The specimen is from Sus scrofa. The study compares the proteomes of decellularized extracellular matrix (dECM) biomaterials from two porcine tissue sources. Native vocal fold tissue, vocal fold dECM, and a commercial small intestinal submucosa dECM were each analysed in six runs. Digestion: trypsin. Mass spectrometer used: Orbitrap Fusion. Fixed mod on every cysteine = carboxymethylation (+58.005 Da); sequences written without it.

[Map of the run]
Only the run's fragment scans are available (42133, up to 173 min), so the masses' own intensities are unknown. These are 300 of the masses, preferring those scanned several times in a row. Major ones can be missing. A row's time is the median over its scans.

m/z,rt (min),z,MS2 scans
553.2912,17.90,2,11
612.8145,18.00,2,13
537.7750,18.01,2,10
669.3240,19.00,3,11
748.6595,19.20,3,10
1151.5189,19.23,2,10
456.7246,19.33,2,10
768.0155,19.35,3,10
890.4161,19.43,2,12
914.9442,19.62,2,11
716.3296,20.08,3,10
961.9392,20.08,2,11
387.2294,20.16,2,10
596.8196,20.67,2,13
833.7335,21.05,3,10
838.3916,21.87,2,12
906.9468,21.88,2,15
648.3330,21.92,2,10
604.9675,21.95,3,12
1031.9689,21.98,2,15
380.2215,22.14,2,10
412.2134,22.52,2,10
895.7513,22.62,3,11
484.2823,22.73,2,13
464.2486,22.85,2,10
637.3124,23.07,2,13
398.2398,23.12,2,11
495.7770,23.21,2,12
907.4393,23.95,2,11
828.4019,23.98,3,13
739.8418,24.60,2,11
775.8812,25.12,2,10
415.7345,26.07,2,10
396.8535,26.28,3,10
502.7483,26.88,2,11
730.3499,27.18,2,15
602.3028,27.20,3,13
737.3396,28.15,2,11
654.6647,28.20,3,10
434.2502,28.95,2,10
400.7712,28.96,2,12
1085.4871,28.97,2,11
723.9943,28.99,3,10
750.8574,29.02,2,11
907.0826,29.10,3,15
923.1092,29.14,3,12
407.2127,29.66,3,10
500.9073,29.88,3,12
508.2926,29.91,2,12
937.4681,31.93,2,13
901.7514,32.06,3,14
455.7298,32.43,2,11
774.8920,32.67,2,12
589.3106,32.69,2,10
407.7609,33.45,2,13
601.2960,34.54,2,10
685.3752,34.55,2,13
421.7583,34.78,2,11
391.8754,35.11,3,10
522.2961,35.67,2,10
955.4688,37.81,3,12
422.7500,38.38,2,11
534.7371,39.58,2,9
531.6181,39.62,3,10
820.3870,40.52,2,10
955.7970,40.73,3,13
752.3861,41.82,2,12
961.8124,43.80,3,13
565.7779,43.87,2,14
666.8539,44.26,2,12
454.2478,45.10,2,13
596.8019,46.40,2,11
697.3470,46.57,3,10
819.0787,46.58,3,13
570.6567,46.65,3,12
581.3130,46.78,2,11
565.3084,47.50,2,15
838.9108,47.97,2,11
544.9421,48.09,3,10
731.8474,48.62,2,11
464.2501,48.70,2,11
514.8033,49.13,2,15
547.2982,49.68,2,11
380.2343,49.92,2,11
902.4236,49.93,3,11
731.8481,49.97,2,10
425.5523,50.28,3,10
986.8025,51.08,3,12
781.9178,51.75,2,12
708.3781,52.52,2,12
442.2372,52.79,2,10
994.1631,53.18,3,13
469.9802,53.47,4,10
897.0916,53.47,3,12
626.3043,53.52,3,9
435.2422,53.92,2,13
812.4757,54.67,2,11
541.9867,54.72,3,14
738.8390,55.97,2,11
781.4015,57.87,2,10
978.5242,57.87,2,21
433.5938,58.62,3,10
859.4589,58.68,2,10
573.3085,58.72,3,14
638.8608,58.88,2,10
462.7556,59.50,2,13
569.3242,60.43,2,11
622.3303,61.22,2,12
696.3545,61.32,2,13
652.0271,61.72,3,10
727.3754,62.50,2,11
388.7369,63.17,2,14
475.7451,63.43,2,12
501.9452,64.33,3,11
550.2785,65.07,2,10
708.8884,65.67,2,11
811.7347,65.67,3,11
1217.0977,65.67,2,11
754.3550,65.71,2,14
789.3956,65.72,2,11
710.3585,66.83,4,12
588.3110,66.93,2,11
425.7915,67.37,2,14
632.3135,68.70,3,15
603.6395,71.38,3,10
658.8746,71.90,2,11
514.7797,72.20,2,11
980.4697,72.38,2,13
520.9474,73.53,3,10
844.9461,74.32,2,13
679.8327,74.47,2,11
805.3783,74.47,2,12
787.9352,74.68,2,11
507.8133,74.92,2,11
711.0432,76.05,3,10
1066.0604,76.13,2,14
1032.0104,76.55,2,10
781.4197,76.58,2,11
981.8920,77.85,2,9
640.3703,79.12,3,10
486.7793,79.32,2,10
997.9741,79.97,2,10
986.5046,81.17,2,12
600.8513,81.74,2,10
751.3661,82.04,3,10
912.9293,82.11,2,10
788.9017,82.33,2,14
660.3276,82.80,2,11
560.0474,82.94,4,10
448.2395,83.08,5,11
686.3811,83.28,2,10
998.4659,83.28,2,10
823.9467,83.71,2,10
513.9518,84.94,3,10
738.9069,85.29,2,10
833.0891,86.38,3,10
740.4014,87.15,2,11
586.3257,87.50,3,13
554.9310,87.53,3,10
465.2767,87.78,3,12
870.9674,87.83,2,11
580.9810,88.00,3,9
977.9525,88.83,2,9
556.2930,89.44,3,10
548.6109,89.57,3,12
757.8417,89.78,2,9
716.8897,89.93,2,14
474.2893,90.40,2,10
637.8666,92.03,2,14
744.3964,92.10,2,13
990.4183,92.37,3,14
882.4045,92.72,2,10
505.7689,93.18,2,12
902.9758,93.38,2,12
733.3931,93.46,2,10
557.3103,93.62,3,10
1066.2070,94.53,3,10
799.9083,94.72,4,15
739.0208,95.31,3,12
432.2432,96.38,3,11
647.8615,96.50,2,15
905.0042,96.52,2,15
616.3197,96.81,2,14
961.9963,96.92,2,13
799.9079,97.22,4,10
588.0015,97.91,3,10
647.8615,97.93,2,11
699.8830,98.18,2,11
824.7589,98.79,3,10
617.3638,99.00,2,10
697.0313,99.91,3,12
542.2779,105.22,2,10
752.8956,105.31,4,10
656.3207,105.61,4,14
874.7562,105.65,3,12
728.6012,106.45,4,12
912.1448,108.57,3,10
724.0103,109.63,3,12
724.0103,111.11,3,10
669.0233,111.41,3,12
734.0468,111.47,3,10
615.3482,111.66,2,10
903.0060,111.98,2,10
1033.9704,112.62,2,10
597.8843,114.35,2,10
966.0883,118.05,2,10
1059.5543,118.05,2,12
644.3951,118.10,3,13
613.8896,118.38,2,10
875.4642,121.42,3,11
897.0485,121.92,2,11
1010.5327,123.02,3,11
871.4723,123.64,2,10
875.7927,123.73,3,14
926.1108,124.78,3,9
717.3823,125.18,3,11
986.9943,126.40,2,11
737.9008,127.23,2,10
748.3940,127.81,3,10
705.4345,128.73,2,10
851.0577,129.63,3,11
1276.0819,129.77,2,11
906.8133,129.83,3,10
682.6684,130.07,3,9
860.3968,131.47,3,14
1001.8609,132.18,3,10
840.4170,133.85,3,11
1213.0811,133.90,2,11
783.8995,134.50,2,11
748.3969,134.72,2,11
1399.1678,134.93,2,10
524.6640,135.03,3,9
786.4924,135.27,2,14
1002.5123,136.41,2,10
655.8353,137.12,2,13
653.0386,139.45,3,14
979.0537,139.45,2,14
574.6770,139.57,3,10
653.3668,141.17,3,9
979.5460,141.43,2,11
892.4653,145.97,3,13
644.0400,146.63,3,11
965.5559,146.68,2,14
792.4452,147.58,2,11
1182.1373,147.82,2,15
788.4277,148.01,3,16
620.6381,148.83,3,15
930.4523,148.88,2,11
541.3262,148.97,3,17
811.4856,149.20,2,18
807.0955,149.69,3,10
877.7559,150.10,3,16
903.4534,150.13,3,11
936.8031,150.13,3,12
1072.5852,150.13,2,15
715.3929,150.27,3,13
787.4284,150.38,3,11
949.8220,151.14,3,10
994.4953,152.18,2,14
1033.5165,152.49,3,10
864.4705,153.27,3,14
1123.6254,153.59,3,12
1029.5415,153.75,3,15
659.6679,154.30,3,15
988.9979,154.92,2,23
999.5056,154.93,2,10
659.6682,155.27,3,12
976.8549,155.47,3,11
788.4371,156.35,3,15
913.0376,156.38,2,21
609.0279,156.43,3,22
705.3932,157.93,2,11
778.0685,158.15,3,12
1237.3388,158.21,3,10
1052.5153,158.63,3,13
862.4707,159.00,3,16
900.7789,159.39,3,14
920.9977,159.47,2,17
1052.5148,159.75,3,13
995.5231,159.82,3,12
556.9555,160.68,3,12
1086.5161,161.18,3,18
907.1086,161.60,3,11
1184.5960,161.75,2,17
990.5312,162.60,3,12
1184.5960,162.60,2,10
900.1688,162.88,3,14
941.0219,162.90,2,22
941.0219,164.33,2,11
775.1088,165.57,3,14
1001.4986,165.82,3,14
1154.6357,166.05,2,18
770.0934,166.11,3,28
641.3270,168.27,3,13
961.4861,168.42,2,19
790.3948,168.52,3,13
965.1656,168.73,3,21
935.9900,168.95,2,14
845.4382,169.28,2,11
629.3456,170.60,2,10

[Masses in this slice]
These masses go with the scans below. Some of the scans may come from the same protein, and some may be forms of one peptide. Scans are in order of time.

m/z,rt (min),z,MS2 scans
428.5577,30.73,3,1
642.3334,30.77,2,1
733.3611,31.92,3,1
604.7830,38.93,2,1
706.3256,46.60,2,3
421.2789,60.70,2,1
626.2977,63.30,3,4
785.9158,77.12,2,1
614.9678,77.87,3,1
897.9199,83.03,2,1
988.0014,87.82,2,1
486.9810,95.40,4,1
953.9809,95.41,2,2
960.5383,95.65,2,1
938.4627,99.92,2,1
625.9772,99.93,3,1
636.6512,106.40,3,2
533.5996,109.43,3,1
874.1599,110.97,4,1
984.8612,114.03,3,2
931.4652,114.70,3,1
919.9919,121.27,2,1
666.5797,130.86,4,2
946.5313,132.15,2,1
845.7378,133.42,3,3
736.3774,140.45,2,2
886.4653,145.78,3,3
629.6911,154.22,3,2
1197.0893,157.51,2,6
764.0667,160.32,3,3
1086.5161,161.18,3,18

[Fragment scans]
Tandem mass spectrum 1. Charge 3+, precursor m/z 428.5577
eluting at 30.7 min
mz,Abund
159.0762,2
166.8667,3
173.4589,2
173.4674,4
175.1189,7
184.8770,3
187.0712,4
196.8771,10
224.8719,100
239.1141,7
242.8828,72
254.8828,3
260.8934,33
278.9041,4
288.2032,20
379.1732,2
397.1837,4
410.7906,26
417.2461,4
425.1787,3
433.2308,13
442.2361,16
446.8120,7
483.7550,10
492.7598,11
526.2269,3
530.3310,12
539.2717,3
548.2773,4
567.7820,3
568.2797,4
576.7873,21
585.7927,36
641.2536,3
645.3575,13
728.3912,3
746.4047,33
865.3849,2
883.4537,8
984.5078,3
Fragment assignments: y1 175.1189, y2 288.2032, y3 417.2461, y4 530.3310, y5 645.3575, y6 746.4047, y7 2+ 442.2361, y8 984.5078, y8 2+ 492.7598, y10 2+ 585.7927, y6-H2O 728.3912, y7-H2O 2+ 433.2308, y8-H2O 2+ 483.7550, y9-H2O 2+ 548.2773, y10-H2O 2+ 576.7873, internal GE-CO 159.0762, internal GE 187.0712, internal TH 239.1141, internal GETH 425.1787
Shortlist:
  IGETHTDIELR [secure, 99%]
Source protein: Collagen alpha-1(XIV) chain (A0A480NIR7)

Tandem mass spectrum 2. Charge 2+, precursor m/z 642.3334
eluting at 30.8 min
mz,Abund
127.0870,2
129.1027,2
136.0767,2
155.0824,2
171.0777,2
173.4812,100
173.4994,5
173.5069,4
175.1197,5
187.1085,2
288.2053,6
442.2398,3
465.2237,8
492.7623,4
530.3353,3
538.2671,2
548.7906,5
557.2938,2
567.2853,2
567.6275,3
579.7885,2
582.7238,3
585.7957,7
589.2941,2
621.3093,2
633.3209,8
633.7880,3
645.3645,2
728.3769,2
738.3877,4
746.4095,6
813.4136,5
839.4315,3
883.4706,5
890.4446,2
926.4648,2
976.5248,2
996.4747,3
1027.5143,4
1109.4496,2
The same neutral mass as scan 1, in a different charge state and at about the same time. Recurring here: scan 1's y1, y2, y4, y5, y6, y7 2+, y8 2+ and y10 2+.
Fragment assignments: y1 175.1197, y2 288.2053, y4 530.3353, y5 645.3645, y6 746.4095, y7 883.4706, y7 2+ 442.2398, y8 2+ 492.7623, y10 2+ 585.7957, b5 538.2671, b9 996.4747, b6-H2O 621.3093
Shortlist:
  IGETHTDIELR [secure, 99%]
Source protein: Collagen alpha-1(XIV) chain (A0A480NIR7)

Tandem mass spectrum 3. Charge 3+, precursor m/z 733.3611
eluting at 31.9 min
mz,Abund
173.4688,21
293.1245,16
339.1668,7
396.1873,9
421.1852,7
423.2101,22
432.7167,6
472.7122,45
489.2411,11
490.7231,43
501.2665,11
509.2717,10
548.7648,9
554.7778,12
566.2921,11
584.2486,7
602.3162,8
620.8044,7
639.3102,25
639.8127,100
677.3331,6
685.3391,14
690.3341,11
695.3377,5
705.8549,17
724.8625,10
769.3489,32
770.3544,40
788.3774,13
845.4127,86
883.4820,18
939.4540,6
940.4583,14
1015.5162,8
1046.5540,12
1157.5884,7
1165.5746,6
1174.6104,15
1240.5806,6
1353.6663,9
Fragment assignments: none
Shortlist: no confident match

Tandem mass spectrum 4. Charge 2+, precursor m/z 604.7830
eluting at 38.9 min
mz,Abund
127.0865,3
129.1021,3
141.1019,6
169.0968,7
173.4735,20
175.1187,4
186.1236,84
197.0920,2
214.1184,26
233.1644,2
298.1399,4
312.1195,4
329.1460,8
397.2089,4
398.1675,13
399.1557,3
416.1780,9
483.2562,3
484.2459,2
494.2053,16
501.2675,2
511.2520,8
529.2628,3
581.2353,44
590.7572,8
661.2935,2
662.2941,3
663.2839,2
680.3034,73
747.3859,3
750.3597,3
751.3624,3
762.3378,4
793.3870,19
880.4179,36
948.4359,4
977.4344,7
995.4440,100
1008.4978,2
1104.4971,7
Fragment assignments: y1 175.1187, y6 680.3034, y7 793.3870, b4 416.1780, b5 529.2628, y6-H2O 662.2941, y10-NH3 1104.4971, b4-H2O 398.1675, b4-NH3 399.1557, b5-H2O 511.2520, a5 501.2675, internal DNV 329.1460
Shortlist:
  SDNVLPM(+15.99)SSSR [probable, 90%]
Source protein: Uncharacterized protein (A0A4X1TQK8)

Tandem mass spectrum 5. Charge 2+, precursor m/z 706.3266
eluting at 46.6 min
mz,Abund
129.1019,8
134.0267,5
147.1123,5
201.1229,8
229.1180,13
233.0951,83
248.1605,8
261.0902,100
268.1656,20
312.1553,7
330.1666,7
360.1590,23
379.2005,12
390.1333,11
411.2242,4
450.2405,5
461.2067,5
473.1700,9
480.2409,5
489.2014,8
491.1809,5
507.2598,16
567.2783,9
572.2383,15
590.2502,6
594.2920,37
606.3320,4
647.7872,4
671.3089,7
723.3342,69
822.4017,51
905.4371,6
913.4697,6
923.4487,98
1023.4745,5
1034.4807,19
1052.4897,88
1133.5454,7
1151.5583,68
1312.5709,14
Fragment assignments: y1 147.1123, y2 248.1605, y3 379.2005, y4 450.2405, y5 507.2598, y6 594.2920, y7 723.3342, y8 822.4017, y9 923.4487, y10 1052.4897, y11 1151.5583, y12 1312.5709, b2 261.0902, b3 360.1590, b4 489.2014, b5 590.2502, y1-H2O 129.1019, y9-H2O 905.4371, y10-H2O 1034.4807, y11-H2O 1133.5454, y11-H2O 2+ 567.2783, y12-H2O 2+ 647.7872, b5-H2O 572.2383, b6-H2O 671.3089, a2 233.0951, a4 461.2067, internal TV 201.1229, internal VE 229.1180, internal VET-H2O 312.1553, internal VET 330.1666, internal CVE 390.1333, internal CVET 491.1809
Shortlist:
  VCVETVESGAMTK [secure, 99%]
Source protein: Isocitrate dehydrogenase [NADP], mitochondrial (IDH2, P33198)

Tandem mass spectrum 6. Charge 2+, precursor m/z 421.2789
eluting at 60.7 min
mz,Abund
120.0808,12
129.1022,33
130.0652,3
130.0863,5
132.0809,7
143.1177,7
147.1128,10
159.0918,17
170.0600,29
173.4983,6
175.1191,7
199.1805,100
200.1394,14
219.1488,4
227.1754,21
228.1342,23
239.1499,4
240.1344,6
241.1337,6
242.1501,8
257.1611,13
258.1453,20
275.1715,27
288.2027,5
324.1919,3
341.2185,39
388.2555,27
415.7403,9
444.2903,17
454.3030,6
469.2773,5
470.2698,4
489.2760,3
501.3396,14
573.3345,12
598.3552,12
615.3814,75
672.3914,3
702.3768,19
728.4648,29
Fragment assignments: y1 147.1128, y2 275.1715, y3 388.2555, y4 501.3396, y5 615.3814, y6 728.4648, b2 227.1754, b3 341.2185, b4 454.3030, y1-H2O 129.1022, y1-NH3 130.0863, y2-H2O 257.1611, y2-NH3 258.1453, y5-NH3 598.3552, b3-NH3 324.1919, a2 199.1805, internal LN-CO 200.1394, internal LN 228.1342, internal LQ 242.1501, internal NLLQ 469.2773
Shortlist:
  LLNLLQK [secure, 99%]
Source protein: Sepiapterin reductase (SPR, A0A480ZCU6)

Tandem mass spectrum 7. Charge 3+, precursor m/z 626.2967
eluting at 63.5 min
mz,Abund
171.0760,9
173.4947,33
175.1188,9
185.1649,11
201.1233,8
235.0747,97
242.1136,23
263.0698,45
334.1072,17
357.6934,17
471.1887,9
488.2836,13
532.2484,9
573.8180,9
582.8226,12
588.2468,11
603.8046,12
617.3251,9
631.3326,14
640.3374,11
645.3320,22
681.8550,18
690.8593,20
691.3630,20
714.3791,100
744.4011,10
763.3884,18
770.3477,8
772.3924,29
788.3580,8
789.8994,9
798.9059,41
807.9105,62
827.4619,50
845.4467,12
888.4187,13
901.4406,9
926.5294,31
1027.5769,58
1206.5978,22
Fragment assignments: none
Shortlist: unassigned

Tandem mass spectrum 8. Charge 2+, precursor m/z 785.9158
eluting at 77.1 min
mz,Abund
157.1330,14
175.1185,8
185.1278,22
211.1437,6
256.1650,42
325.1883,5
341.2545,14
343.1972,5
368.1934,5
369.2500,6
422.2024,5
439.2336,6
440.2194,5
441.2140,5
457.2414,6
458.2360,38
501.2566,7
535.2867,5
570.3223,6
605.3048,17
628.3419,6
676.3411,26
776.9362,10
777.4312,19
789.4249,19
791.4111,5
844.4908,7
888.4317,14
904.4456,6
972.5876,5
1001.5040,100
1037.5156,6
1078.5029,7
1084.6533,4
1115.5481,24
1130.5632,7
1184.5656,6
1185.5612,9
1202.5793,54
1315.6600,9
Fragment assignments: y1 175.1185, y4 458.2360, y5 605.3048, y6 676.3411, y7 789.4249, y8 904.4456, y9 1001.5040, y9 2+ 501.2566, y10 1115.5481, y11 1202.5793, y12 1315.6600, b2 185.1278, b3 256.1650, b4 369.2500, b6 570.3223, y4-NH3 441.2140, y11-H2O 1184.5656, y11-NH3 1185.5612, a2 157.1330, a4 341.2545, internal AAIS 343.1972
Shortlist:
  IAAISNPDIAFPGER [secure, 99%]
Source protein: Unc-45 myosin chaperone B (A0A8D1GAF6)

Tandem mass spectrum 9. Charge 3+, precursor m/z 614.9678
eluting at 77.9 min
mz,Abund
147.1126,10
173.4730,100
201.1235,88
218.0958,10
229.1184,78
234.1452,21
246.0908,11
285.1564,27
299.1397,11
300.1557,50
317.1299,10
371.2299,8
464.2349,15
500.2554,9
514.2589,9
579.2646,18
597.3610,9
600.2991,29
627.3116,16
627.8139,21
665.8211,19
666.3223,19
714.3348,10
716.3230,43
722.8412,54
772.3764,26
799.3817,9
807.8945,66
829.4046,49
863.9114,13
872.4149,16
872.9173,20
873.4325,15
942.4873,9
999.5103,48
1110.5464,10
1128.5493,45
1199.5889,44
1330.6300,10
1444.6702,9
Fragment assignments: y1 147.1126, y2 234.1452, y4 464.2349, y5 579.2646, y6 716.3230, y7 829.4046, y8 942.4873, y9 999.5103, y9 2+ 500.2554, y10 1128.5493, y11 1199.5889, y11 2+ 600.2991, y12 1330.6300, y12 2+ 665.8211, y13 1444.6702, y13 2+ 722.8412, y14 2+ 772.3764, y15 2+ 807.8945, y16 2+ 872.4149, b2 229.1184, b3 300.1557, y15-NH3 2+ 799.3817, b11-NH3 1110.5464, a2 201.1235, internal NM-CO 218.0958, internal NM 246.0908, internal AVN 285.1564, internal NMA 317.1299, y12 2+ isotope 666.3223, y16 2+ isotope 872.9173
Shortlist:
  VEAVNMAEGIIHDTESK [secure, 99%]
Source protein: Stress-70 protein, mitochondrial (HSPA9, A0A287ADJ2)

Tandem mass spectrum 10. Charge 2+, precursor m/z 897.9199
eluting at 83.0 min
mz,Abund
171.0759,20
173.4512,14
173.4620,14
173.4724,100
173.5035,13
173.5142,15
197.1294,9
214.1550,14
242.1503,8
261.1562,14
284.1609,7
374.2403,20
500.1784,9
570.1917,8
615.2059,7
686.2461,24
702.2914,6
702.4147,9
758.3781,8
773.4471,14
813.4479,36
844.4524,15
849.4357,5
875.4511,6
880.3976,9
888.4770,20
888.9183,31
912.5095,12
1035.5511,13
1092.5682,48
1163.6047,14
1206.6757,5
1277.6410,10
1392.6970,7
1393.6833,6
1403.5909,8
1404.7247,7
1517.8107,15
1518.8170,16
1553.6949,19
Fragment assignments: y2 261.1562, y3 374.2403, y6 702.4147, y7 773.4471, y8 888.4770, y9 1035.5511, y10 1092.5682, y11 1163.6047, y12 1277.6410, y14 1553.6949, b2 242.1503, b4-H2O 500.1784, b5-NH3 615.2059, b6-NH3 686.2461, b13-H2O 1403.5909, a2 214.1550, precursor-H2O 2+ 888.9183
Shortlist:
  QLCDNAGFDATNILNK [secure, 99%]
Source protein: T-complex protein 1 subunit eta (CCT7, A0A8D1JBV0)

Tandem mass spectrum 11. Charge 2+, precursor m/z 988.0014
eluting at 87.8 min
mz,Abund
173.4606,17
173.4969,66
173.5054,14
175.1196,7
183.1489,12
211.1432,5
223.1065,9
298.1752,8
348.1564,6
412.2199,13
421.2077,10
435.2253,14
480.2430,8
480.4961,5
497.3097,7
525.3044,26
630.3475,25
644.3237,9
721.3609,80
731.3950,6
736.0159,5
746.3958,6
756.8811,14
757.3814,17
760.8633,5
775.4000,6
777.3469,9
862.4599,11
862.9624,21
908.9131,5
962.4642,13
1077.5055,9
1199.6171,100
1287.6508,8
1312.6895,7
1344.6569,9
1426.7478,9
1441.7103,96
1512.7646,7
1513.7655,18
Fragment assignments: y1 175.1196, y6 746.3958, y8 962.4642, y9 1077.5055, y11 1287.6508, y11 2+ 644.3237, y12 1344.6569, y13 1441.7103, y13 2+ 721.3609, y14 1512.7646, y14 2+ 756.8811, internal LSYA 435.2253, internal PGPLD 480.2430, y14 2+ isotope 757.3814
Shortlist:
  VLSYAPGPLDTDMQQIAR [probable, 90%]
Source protein: Sepiapterin reductase (SPR, A0A480ZCU6)
Probably mixed in: SYPISNIPEELTPVATDK (2+), giving b3 348.1564, y6 630.3475, y7 731.3950, b7 775.4000, y11 1199.6171, y13 1426.7478

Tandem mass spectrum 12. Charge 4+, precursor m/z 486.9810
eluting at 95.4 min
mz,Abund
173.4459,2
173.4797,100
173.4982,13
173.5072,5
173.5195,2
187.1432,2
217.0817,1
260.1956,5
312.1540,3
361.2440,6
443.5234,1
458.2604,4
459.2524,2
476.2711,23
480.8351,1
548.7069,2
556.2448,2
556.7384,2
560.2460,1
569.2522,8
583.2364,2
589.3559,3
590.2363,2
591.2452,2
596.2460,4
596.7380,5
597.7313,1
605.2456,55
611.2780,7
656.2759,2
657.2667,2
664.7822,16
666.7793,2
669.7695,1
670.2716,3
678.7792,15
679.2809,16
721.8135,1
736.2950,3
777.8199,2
Fragment assignments: y2 260.1956, y3 361.2440, y4 476.2711, y5 589.3559, y15 3+ 611.2780, b10 2+ 605.2456, b11 2+ 678.7792, y4-H2O 458.2604, b5-H2O 2+ 312.1540, b10-H2O 2+ 596.2460, b10-NH3 2+ 596.7380, b11-H2O 2+ 669.7695, b11-NH3 2+ 670.2716, internal DT 217.0817, b11 2+ isotope 679.2809
Shortlist:
  LNEHFLNTSDFLDTIK plus a calcium ion in place of two protons (+37.947 Da), site not determined [uncertain, 40%]
Source protein: Isocitrate dehydrogenase [NADP], mitochondrial (IDH2, P33198), if the peptide is right

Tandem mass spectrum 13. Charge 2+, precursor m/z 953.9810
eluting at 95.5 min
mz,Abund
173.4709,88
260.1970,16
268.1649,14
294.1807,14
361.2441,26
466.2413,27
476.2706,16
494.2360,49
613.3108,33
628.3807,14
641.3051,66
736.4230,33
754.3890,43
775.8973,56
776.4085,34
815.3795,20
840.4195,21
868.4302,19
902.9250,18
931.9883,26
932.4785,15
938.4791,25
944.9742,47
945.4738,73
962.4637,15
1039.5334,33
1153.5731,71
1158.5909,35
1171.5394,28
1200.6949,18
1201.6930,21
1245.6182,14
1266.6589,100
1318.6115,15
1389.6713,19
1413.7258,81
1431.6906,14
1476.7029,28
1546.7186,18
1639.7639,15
Fragment assignments: y2 260.1970, y3 361.2441, y4 476.2706, y6 736.4230, y8 938.4791, y9 1039.5334, y10 1153.5731, y11 1266.6589, y12 1413.7258, y13 2+ 775.8973, y14 2+ 840.4195, b4 494.2360, b5 641.3051, b6 754.3890, b7 868.4302, b10 1171.5394, b11 1318.6115, b12 1431.6906, b13 1546.7186, b14-H2O 2+ 815.3795, a4 466.2413, a5 613.3108, precursor-H2O 2+ 944.9742, precursor-NH3 2+ 945.4738
Shortlist:
  LNEHFLNTSDFLDTIK [secure, 99%]
Source protein: Isocitrate dehydrogenase [NADP], mitochondrial (IDH2, P33198)

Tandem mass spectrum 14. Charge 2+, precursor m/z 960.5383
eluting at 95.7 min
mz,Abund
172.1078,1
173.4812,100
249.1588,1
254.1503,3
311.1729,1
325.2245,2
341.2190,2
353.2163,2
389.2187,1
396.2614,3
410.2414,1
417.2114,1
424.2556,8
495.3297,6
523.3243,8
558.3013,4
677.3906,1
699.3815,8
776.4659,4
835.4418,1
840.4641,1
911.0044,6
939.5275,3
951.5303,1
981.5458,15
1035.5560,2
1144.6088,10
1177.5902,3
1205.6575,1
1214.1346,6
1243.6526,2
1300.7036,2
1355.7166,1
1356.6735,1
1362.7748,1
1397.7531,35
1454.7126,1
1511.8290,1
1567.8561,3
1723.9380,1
Fragment assignments: y6 558.3013, y11 981.5458, y12 1144.6088, y14 1300.7036, y15 1397.7531, y15 2+ 699.3815, y17 1567.8561, y19 1723.9380, y20 2+ 911.0044, b3 254.1503, b4 353.2163, b5 410.2414, b6 523.3243, b8 677.3906, b9 776.4659, b10 939.5275, b15 1362.7748, a4 325.2245, a6 495.3297, precursor-H2O 2+ 951.5303, internal PGVG 311.1729, internal PGVY 417.2114, internal PGVGL 424.2556
Shortlist:
  VPGVGLPGVYPGGVLPGTGAR [secure, 99%]
Source protein: Elastin (A0A480N1Y7)

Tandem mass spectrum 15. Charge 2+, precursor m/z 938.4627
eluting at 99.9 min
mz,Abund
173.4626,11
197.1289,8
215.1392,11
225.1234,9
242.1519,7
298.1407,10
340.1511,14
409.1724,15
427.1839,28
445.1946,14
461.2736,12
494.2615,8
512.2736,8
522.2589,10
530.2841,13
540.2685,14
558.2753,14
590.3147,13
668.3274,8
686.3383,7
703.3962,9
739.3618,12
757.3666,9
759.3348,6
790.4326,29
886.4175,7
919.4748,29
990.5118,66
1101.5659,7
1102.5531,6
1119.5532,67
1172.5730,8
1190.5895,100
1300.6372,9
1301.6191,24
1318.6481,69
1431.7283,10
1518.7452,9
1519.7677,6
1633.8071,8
Fragment assignments: y4 461.2736, y5 590.3147, y6 703.3962, y7 790.4326, y8 919.4748, y9 990.5118, y10 1119.5532, y11 1190.5895, y12 1318.6481, y13 1431.7283, y14 1518.7452, y15 1633.8071, b4 445.1946, b5 558.2753, b6 686.3383, b7 757.3666, b8 886.4175, y11-H2O 1172.5730, y12-H2O 1300.6372, y12-NH3 1301.6191, b2-H2O 225.1234, b3-H2O 340.1511, b4-H2O 427.1839, b5-H2O 540.2685, b6-H2O 668.3274, b7-H2O 739.3618, a2 215.1392, a5 530.2841, internal LQ 242.1519
Shortlist:
  ELDSLQAEAESLENTVK [secure, 99%]
Source protein: Laminin subunit beta-1 (A0A8D1QYF3)

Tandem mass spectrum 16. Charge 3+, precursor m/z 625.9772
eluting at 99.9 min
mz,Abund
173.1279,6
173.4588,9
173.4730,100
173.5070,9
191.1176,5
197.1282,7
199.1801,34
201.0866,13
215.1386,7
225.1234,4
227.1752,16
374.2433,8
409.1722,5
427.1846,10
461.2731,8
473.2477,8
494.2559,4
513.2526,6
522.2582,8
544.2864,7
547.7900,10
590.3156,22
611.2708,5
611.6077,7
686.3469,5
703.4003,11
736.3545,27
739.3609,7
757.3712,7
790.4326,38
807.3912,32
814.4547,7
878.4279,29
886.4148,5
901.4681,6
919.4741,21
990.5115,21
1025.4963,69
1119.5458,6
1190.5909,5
Same neutral mass as scan 15, in a different charge state and at about the same time. The peaks in common include scan 15's y4, y5, y6, y7, y8, y9, y10 and y11.
Fragment assignments: y4 461.2731, y5 590.3156, y6 703.4003, y7 790.4326, y8 919.4741, y9 990.5115, y10 1119.5458, y11 1190.5909, b7 757.3712, b8 886.4148, y8-H2O 901.4681, b2-H2O 225.1234, b4-H2O 427.1846, b7-H2O 739.3609, a2 215.1386
Shortlist:
  ELDSLQAEAESLENTVK [secure, 99%]
Source protein: Laminin subunit beta-1 (A0A8D1QYF3)

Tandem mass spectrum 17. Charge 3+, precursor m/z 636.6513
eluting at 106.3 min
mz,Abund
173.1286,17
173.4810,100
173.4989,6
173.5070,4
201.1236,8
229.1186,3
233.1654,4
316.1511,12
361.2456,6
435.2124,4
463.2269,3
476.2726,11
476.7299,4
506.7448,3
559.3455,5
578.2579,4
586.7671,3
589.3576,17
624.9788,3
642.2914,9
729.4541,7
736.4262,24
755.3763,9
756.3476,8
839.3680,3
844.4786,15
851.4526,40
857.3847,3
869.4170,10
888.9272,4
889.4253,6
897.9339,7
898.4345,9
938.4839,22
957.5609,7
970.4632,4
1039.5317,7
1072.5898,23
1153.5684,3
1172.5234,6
Relative to scan 13, the neutral mass is about 0.98 Da heavier. Recurring here: that scan's y3, y4, y6, y8, y9 and y10. Shifted by that mass: scan 13's b5 to 642.2914, b6 to 755.3763, b7 to 869.4170, b10 to 1172.5234.
Fragment assignments: y3 361.2456, y4 476.2726, y5 589.3576, y6 736.4262, y7 851.4526, y8 938.4839, y9 1039.5317, y10 1153.5684, y15 2+ 897.9339, b2 229.1186, b5 642.2914, b6 755.3763, b7 869.4170, b7 2+ 435.2124, b8 970.4632, b10 1172.5234, b10 2+ 586.7671, y15-H2O 2+ 888.9272, y15-NH3 2+ 889.4253, b8-H2O 2+ 476.7299, b10-NH3 2+ 578.2579, a2 201.1236, y15 2+ isotope 898.4345
Shortlist:
  LN(+0.98)EHFLNTSDFLDTIK [secure, 98%]
Source protein: Isocitrate dehydrogenase [NADP], mitochondrial (IDH2, P33198)

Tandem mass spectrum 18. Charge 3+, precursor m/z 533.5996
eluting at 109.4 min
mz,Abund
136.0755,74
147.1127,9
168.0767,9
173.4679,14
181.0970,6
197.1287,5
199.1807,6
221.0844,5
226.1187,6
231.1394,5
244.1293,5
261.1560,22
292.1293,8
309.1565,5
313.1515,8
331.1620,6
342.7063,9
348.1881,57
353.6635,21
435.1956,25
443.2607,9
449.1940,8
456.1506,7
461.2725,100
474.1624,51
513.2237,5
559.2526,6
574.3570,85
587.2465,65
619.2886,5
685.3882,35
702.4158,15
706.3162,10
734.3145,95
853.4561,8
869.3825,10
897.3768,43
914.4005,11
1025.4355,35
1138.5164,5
Fragment assignments: none
Shortlist: unknown

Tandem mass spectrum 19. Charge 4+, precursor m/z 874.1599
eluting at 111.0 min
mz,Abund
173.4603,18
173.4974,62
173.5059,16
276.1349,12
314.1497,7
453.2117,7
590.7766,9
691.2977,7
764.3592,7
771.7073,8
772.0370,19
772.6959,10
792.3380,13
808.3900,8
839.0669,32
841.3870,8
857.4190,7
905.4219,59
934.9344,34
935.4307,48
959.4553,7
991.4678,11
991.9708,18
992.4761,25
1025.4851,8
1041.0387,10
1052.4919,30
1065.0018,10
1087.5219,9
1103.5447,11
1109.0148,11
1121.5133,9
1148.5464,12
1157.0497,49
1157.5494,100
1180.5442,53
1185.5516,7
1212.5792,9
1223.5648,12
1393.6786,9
Fragment assignments: none
Shortlist: no reliable match
Some peaks fit a peptide that may have been co-isolated: FRCPETLFQPSFIGMESAGIHETTYNSIMK (4+), giving b6 792.3380, b7 905.4219, b8 1052.4919, b9 1180.5442, y10 1223.5648, y12 1393.6786

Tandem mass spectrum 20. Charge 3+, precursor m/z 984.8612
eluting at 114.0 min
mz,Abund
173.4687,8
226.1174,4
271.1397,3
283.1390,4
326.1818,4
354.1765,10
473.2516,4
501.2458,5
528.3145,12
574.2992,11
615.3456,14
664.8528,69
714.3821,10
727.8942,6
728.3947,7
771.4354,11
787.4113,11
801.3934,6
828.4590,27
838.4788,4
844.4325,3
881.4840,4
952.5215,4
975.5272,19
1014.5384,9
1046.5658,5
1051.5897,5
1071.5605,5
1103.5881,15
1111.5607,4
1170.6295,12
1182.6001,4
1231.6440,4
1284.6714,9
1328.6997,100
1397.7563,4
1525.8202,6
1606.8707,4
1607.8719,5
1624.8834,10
Fragment assignments: y6 528.3145, y7 615.3456, y9 771.4354, y10 828.4590, y11 975.5272, y12 1046.5658, y13 1103.5881, y15 1231.6440, y16 1328.6997, y16 2+ 664.8528, y17 2+ 714.3821, b3 271.1397, b6 574.2992, b9 787.4113, b10 844.4325, b12 1014.5384, b13 1071.5605, b14 1170.6295, b16 1284.6714, b17 1397.7563, b19 1525.8202, b20 1624.8834, b20-H2O 1606.8707, internal PGA 226.1174, internal PGAG 283.1390, internal PGAGA 354.1765, internal PGAGAF 501.2458, b20-H2O isotope 1607.8719
Shortlist:
  AAQFGVGGVGGLGVGGLGAVPGAGAFGGVSPAAAAK [secure, 99%]
Source protein: Elastin (A0A480N1Y7)

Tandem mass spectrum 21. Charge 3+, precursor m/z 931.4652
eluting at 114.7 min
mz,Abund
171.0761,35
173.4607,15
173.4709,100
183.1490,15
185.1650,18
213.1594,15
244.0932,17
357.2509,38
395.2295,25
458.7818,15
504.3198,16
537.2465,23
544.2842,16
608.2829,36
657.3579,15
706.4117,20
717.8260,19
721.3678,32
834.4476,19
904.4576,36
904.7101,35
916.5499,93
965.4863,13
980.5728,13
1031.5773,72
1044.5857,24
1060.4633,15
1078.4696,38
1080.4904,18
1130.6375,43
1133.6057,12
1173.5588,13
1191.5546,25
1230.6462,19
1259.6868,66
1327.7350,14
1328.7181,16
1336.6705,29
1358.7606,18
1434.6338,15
Fragment assignments: y3 357.2509, y4 504.3198, y6 706.4117, y8 916.5499, y8 2+ 458.7818, y9 1031.5773, y10 1130.6375, y11 1259.6868, y12 1358.7606, b2 213.1594, b10 1078.4696, b11 1191.5546, b13 1434.6338, b10-H2O 1060.4633, b11-H2O 1173.5588, a2 185.1650, internal NE 244.0932, internal PITTFP 657.3579
Shortlist:
  IVYN(+0.98)NADGTEINEVEVDPITTFPLK [uncertain, 45%]
  IVYNN(+0.98)ADGTEINEVEVDPITTFPLK [uncertain, 40%]
Source protein: Collagen alpha-1(XIV) chain (A0A480NIR7)

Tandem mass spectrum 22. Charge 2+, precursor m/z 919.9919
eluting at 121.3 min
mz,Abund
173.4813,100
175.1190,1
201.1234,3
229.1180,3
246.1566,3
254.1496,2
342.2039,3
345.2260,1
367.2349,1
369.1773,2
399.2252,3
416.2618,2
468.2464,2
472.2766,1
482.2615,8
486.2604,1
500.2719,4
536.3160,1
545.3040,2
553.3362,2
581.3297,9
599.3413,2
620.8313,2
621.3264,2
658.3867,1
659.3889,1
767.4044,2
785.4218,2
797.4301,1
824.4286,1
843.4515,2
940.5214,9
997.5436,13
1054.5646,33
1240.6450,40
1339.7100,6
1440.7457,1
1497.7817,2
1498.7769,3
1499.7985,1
Fragment assignments: y1 175.1190, y2 246.1566, y3 345.2260, y4 416.2618, y5 545.3040, y6 658.3867, y9 940.5214, y10 997.5436, y11 1054.5646, y12 1240.6450, y12 2+ 620.8313, y13 1339.7100, y14 1440.7457, y15 1497.7817, b2 229.1180, b3 342.2039, b4 399.2252, b5 500.2719, b6 599.3413, b7 785.4218, y16-NH3 2+ 797.4301, b5-H2O 482.2615, b6-H2O 581.3297, b7-H2O 767.4044, b8-H2O 824.4286, a2 201.1234, a5 472.2766, y15 isotope 1498.7769
Shortlist:
  DLLGTVWGGPANLEAVAR [secure, 99%]
Source protein: Ethylmalonyl-CoA decarboxylase (ECHDC1, A0A4X1UC77)

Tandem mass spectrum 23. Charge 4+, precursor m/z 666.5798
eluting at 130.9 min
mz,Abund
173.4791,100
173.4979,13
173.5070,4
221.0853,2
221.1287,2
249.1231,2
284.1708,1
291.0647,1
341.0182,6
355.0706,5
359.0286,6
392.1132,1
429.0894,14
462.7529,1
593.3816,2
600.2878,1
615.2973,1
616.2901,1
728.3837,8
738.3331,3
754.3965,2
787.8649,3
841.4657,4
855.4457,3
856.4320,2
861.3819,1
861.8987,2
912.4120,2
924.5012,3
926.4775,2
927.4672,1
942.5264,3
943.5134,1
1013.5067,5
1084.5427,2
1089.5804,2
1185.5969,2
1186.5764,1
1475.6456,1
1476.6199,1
Fragment assignments: y2 284.1708, y5 593.3816, y6 754.3965, y7 855.4457, y8 926.4775, y9 1013.5067, y10 1084.5427, y11 1185.5969, y13 1475.6456, y13 2+ 738.3331, y14 2+ 787.8649, y15 2+ 861.3819, b5 615.2973, b6 728.3837, b7 841.4657, b8 942.5264, b9 1089.5804, b8-H2O 924.5012, b8-H2O 2+ 462.7529, internal CET 392.1132
Shortlist:
  KIEDELITFVCETASATCPLVHK [secure, 99%]
Source protein: Collagen alpha-1(XIV) chain (A0A480NIR7)

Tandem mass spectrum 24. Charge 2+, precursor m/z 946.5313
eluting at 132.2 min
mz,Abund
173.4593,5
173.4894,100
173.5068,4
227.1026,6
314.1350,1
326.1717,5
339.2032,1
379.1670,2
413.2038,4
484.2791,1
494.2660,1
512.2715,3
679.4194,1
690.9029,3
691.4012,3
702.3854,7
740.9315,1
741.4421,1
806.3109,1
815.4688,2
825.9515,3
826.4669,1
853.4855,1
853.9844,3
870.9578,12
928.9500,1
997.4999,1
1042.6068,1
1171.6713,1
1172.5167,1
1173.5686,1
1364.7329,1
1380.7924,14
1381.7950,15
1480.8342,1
Fragment assignments: y3 379.1670, y6 702.3854, y7 815.4688, y9 1042.6068, y12 1380.7924, y12 2+ 690.9029, y15 2+ 853.4855, b4 413.2038, b5 512.2715, b5-H2O 494.2660, a5 484.2791, y12 2+ isotope 691.4012, y12 isotope 1381.7950
Shortlist:
  VSPEVPLQNLLPLICAK [probable, 90%]
Source protein: Protein cordon-bleu isoform X1 (A0A480EDX6)

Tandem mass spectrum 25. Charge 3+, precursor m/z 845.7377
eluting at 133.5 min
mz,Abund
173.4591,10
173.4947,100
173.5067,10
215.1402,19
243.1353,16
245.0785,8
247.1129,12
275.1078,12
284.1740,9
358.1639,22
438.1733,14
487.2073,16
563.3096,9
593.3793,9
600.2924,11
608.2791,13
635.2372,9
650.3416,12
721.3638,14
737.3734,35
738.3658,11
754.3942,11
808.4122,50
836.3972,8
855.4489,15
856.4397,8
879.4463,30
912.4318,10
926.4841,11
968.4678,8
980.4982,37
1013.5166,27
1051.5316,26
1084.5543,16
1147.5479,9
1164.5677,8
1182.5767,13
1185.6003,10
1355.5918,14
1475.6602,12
Compared with scan 23, this peptide measures about 128.10 Da lighter. Shared peaks include scan 23's y5, y6, y7, y8, y9, y10, y11 and y13. Moved by the same mass: that scan's b5 to 487.2073 (b4 here), b6 to 600.2924 (b5 here).
Fragment assignments: y2 284.1740, y5 593.3793, y6 754.3942, y7 855.4489, y8 926.4841, y9 1013.5166, y10 1084.5543, y11 1185.6003, y13 1475.6602, y17 2+ 968.4678, b2 243.1353, b3 358.1639, b4 487.2073, b5 600.2924, y6-NH3 737.3734, a2 215.1402
Shortlist:
  IEDELITFVCETASATCPLVHK [secure, 99%]
Source protein: Collagen alpha-1(XIV) chain (A0A480NIR7)

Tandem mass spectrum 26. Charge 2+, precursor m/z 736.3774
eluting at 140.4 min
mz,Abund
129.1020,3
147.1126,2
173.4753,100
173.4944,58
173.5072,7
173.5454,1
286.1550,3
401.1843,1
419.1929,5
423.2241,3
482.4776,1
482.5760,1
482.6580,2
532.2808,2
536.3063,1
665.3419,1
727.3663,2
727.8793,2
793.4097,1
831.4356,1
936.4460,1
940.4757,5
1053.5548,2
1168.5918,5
Fragment assignments: y1 147.1126, y3 423.2241, y4 536.3063, y6 793.4097, y7 940.4757, y8 1053.5548, y9 1168.5918, b3 419.1929, b4 532.2808, b7 936.4460, y1-H2O 129.1020, b2-H2O 286.1550, b3-H2O 401.1843, precursor-H2O 2+ 727.3663
Shortlist:
  (+27.99)-FKDIFQEIFEK [probable, 85%]
Source protein: Isocitrate dehydrogenase [NADP], mitochondrial (IDH2, P33198)

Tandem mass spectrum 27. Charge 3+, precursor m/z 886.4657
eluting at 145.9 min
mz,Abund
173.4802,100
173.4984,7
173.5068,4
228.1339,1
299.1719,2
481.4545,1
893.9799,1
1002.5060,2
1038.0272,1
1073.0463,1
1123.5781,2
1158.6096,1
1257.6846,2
Fragment assignments: y10 1158.6096, y11 1257.6846, y16 2+ 893.9799, y20 2+ 1073.0463, y21 2+ 1123.5781, b2 228.1339, b3 299.1719
Shortlist:
  INALTAASEAACLIVSVDETIKNPR [probable, 90%]
Source protein: T-complex protein 1 subunit eta (CCT7, A0A8D1JBV0)

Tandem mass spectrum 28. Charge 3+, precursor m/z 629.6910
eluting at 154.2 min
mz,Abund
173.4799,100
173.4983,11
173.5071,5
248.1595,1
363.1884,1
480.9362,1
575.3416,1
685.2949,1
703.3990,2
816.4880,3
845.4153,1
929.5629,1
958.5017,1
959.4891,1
Fragment assignments: y2 248.1595, y3 363.1884, y5 575.3416, y6 703.3990, y7 816.4880, y8 929.5629, b8 845.4153, b9 958.5017
Shortlist:
  IFQNN(+0.98)GVALLLQLVDTK [favoured, 70%]
  IFQN(+0.98)NGVALLLQLVDTK [outside chance, 15%]
Source protein: Unc-45 myosin chaperone B (A0A8D1GAF6)

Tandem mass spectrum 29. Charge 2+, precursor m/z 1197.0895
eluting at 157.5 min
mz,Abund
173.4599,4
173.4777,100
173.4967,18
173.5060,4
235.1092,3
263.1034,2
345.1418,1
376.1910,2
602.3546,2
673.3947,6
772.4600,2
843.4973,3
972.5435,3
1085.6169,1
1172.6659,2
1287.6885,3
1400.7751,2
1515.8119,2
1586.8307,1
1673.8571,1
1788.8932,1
Fragment assignments: y5 602.3546, y6 673.3947, y7 772.4600, y8 843.4973, y9 972.5435, y10 1085.6169, y11 1172.6659, y12 1287.6885, y13 1400.7751, y14 1515.8119, y15 1586.8307, y16 1673.8571, y17 1788.8932, b2 263.1034, b3 376.1910, a2 235.1092, internal TQD 345.1418
Shortlist:
  DFLTQDSADLDSIEAVANEVLK [secure, 99%]
Source protein: Laminin subunit beta-1 (A0A8D1QYF3)

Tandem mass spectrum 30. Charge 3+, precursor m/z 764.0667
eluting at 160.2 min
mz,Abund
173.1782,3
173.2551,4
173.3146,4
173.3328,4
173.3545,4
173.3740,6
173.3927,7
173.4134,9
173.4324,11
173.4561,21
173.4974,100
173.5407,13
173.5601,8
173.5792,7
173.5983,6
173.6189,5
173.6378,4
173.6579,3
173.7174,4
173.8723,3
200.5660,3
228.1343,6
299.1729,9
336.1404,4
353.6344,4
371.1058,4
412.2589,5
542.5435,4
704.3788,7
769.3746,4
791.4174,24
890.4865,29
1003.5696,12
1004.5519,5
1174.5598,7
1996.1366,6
Relative to scan 27, the neutral mass is about 367.20 Da lighter. Shared peaks include scan 27's b2 and b3. Moved by the same mass: that scan's y10 to 791.4174 (y7 here), y11 to 890.4865 (y8 here).
Fragment assignments: y6 704.3788, y7 791.4174, y8 890.4865, y9 1003.5696, b2 228.1343, b3 299.1729, b4 412.2589, b12 1174.5598
Shortlist:
  INALTAASEAACLIVSVDETIK [probable, 90%]
Source protein: T-complex protein 1 subunit eta (CCT7, A0A8D1JBV0)

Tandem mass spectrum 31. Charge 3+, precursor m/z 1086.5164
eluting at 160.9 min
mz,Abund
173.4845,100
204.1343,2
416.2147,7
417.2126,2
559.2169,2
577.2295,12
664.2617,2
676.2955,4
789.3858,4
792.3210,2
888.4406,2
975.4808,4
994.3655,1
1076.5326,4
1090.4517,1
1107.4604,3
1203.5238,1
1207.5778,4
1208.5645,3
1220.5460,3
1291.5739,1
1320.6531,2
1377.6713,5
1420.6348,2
Fragment assignments: y2 204.1343, y4 416.2147, y5 577.2295, y6 676.2955, y7 789.3858, y8 888.4406, y9 975.4808, y10 1076.5326, y11 1207.5778, y12 1320.6531, y13 1377.6713, b6 664.2617, b7 792.3210, b9 994.3655, b10 1107.4604, b11 1220.5460, b12 1291.5739, y5-H2O 559.2169, b10-NH3 1090.4517, b11-NH3 1203.5238
Shortlist:
  NYDGDVQSDILAQGFGSLGLMTSVLVCPDGK [secure, 99%]
Source protein: Isocitrate dehydrogenase [NADP], mitochondrial (IDH2, P33198)

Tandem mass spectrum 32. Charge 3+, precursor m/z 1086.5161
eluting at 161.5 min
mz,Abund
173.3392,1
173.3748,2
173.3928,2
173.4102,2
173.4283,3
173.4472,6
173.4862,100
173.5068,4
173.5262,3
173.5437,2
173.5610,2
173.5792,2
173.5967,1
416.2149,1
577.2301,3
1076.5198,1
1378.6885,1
Same precursor as scan 31. Recurring here: scan 31's y4, y5 and y10.
Fragment assignments: y4 416.2149, y5 577.2301, y10 1076.5198
Shortlist:
  NYDGDVQSDILAQGFGSLGLMTSVLVCPDGK [uncertain, 60%]
Source protein: Isocitrate dehydrogenase [NADP], mitochondrial (IDH2, P33198), if the peptide is right

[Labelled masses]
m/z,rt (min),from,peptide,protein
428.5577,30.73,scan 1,IGETHTDIELR,Collagen alpha-1(XIV) chain (A0A480NIR7)
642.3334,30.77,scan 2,IGETHTDIELR,Collagen alpha-1(XIV) chain (A0A480NIR7)
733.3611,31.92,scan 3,unlabelled,-
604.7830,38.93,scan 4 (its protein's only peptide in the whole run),SDNVLPM(+15.99)SSSR,Uncharacterized protein (A0A4X1TQK8) (rests on one peptide)
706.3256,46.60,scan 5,VCVETVESGAMTK,IDH2
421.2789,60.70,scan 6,LLNLLQK,SPR
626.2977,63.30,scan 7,unlabelled,-
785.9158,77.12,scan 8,IAAISNPDIAFPGER,Unc-45 myosin chaperone B (A0A8D1GAF6)
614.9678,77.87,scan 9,VEAVNMAEGIIHDTESK,HSPA9
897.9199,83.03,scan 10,QLCDNAGFDATNILNK,CCT7
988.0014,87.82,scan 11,VLSYAPGPLDTDMQQIAR,SPR
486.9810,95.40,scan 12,LNEHFLNTSDFLDTIK with a calcium ion in place of two protons (+37.947 Da) (unlocalised) (only a guess),"IDH2, if the peptide is right"
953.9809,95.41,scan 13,LNEHFLNTSDFLDTIK,IDH2
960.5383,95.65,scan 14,VPGVGLPGVYPGGVLPGTGAR,Elastin (A0A480N1Y7)
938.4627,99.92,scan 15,ELDSLQAEAESLENTVK,Laminin subunit beta-1 (A0A8D1QYF3)
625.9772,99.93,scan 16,ELDSLQAEAESLENTVK,Laminin subunit beta-1 (A0A8D1QYF3)
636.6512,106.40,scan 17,LN(+0.98)EHFLNTSDFLDTIK,IDH2
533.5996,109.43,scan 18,unlabelled,-
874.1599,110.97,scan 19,unlabelled,-
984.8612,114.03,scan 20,AAQFGVGGVGGLGVGGLGAVPGAGAFGGVSPAAAAK,Elastin (A0A480N1Y7)
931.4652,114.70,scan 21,IVYN(+0.98)NADGTEINEVEVDPITTFPLK (site uncertain),Collagen alpha-1(XIV) chain (A0A480NIR7)
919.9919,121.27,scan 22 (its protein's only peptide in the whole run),DLLGTVWGGPANLEAVAR,ECHDC1 (rests on one peptide)
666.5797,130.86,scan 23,KIEDELITFVCETASATCPLVHK,Collagen alpha-1(XIV) chain (A0A480NIR7)
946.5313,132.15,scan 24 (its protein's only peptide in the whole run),VSPEVPLQNLLPLICAK,Protein cordon-bleu isoform X1 (A0A480EDX6) (rests on one peptide)
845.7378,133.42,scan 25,IEDELITFVCETASATCPLVHK,Collagen alpha-1(XIV) chain (A0A480NIR7)
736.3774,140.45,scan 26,(+27.99)-FKDIFQEIFEK,IDH2
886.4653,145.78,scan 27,INALTAASEAACLIVSVDETIKNPR,CCT7
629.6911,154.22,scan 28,IFQNN(+0.98)GVALLLQLVDTK (uncertain),Unc-45 myosin chaperone B (A0A8D1GAF6)
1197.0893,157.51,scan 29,DFLTQDSADLDSIEAVANEVLK,Laminin subunit beta-1 (A0A8D1QYF3)
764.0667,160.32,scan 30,INALTAASEAACLIVSVDETIK,CCT7
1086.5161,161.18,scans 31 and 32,NYDGDVQSDILAQGFGSLGLMTSVLVCPDGK,IDH2

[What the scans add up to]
- Scans 1, 2, 21, 23 and 25: 4 peptides of Collagen alpha-1(XIV) chain (A0A480NIR7). These scans cover residues 492-502, 567-591 and 1200-1222 of its 1796 residues.
- Scans 5, 13, 17, 26 and 31: 4 peptides of Isocitrate dehydrogenase [NADP], mitochondrial (IDH2, P33198). These scans cover residues 231-241, 279-309, 370-382 and 396-411 of its 421 residues. Scans 12 and 32 may belong here too.
- Scans 6 and 11: 2 peptides of Sepiapterin reductase (SPR, A0A480ZCU6). These scans cover residues 199-216 and 247-253 of its 266 residues.
- Scans 8 and 28: 2 peptides of Unc-45 myosin chaperone B (A0A8D1GAF6). These scans cover residues 175-191 and 699-713 of its 955 residues.
- Scans 10, 27 and 30: 3 peptides of T-complex protein 1 subunit eta (CCT7, A0A8D1JBV0). These scans cover residues 453-468 and 505-529 of its 548 residues.
- Scans 14 and 20: 2 peptides of Elastin (A0A480N1Y7). These scans cover residues 146-166 and 651-686 of its 770 residues.
- Scans 15, 16 and 29: 2 peptides of Laminin subunit beta-1 (A0A8D1QYF3). These scans cover residues 1378-1394 and 1603-1624 of its 1848 residues.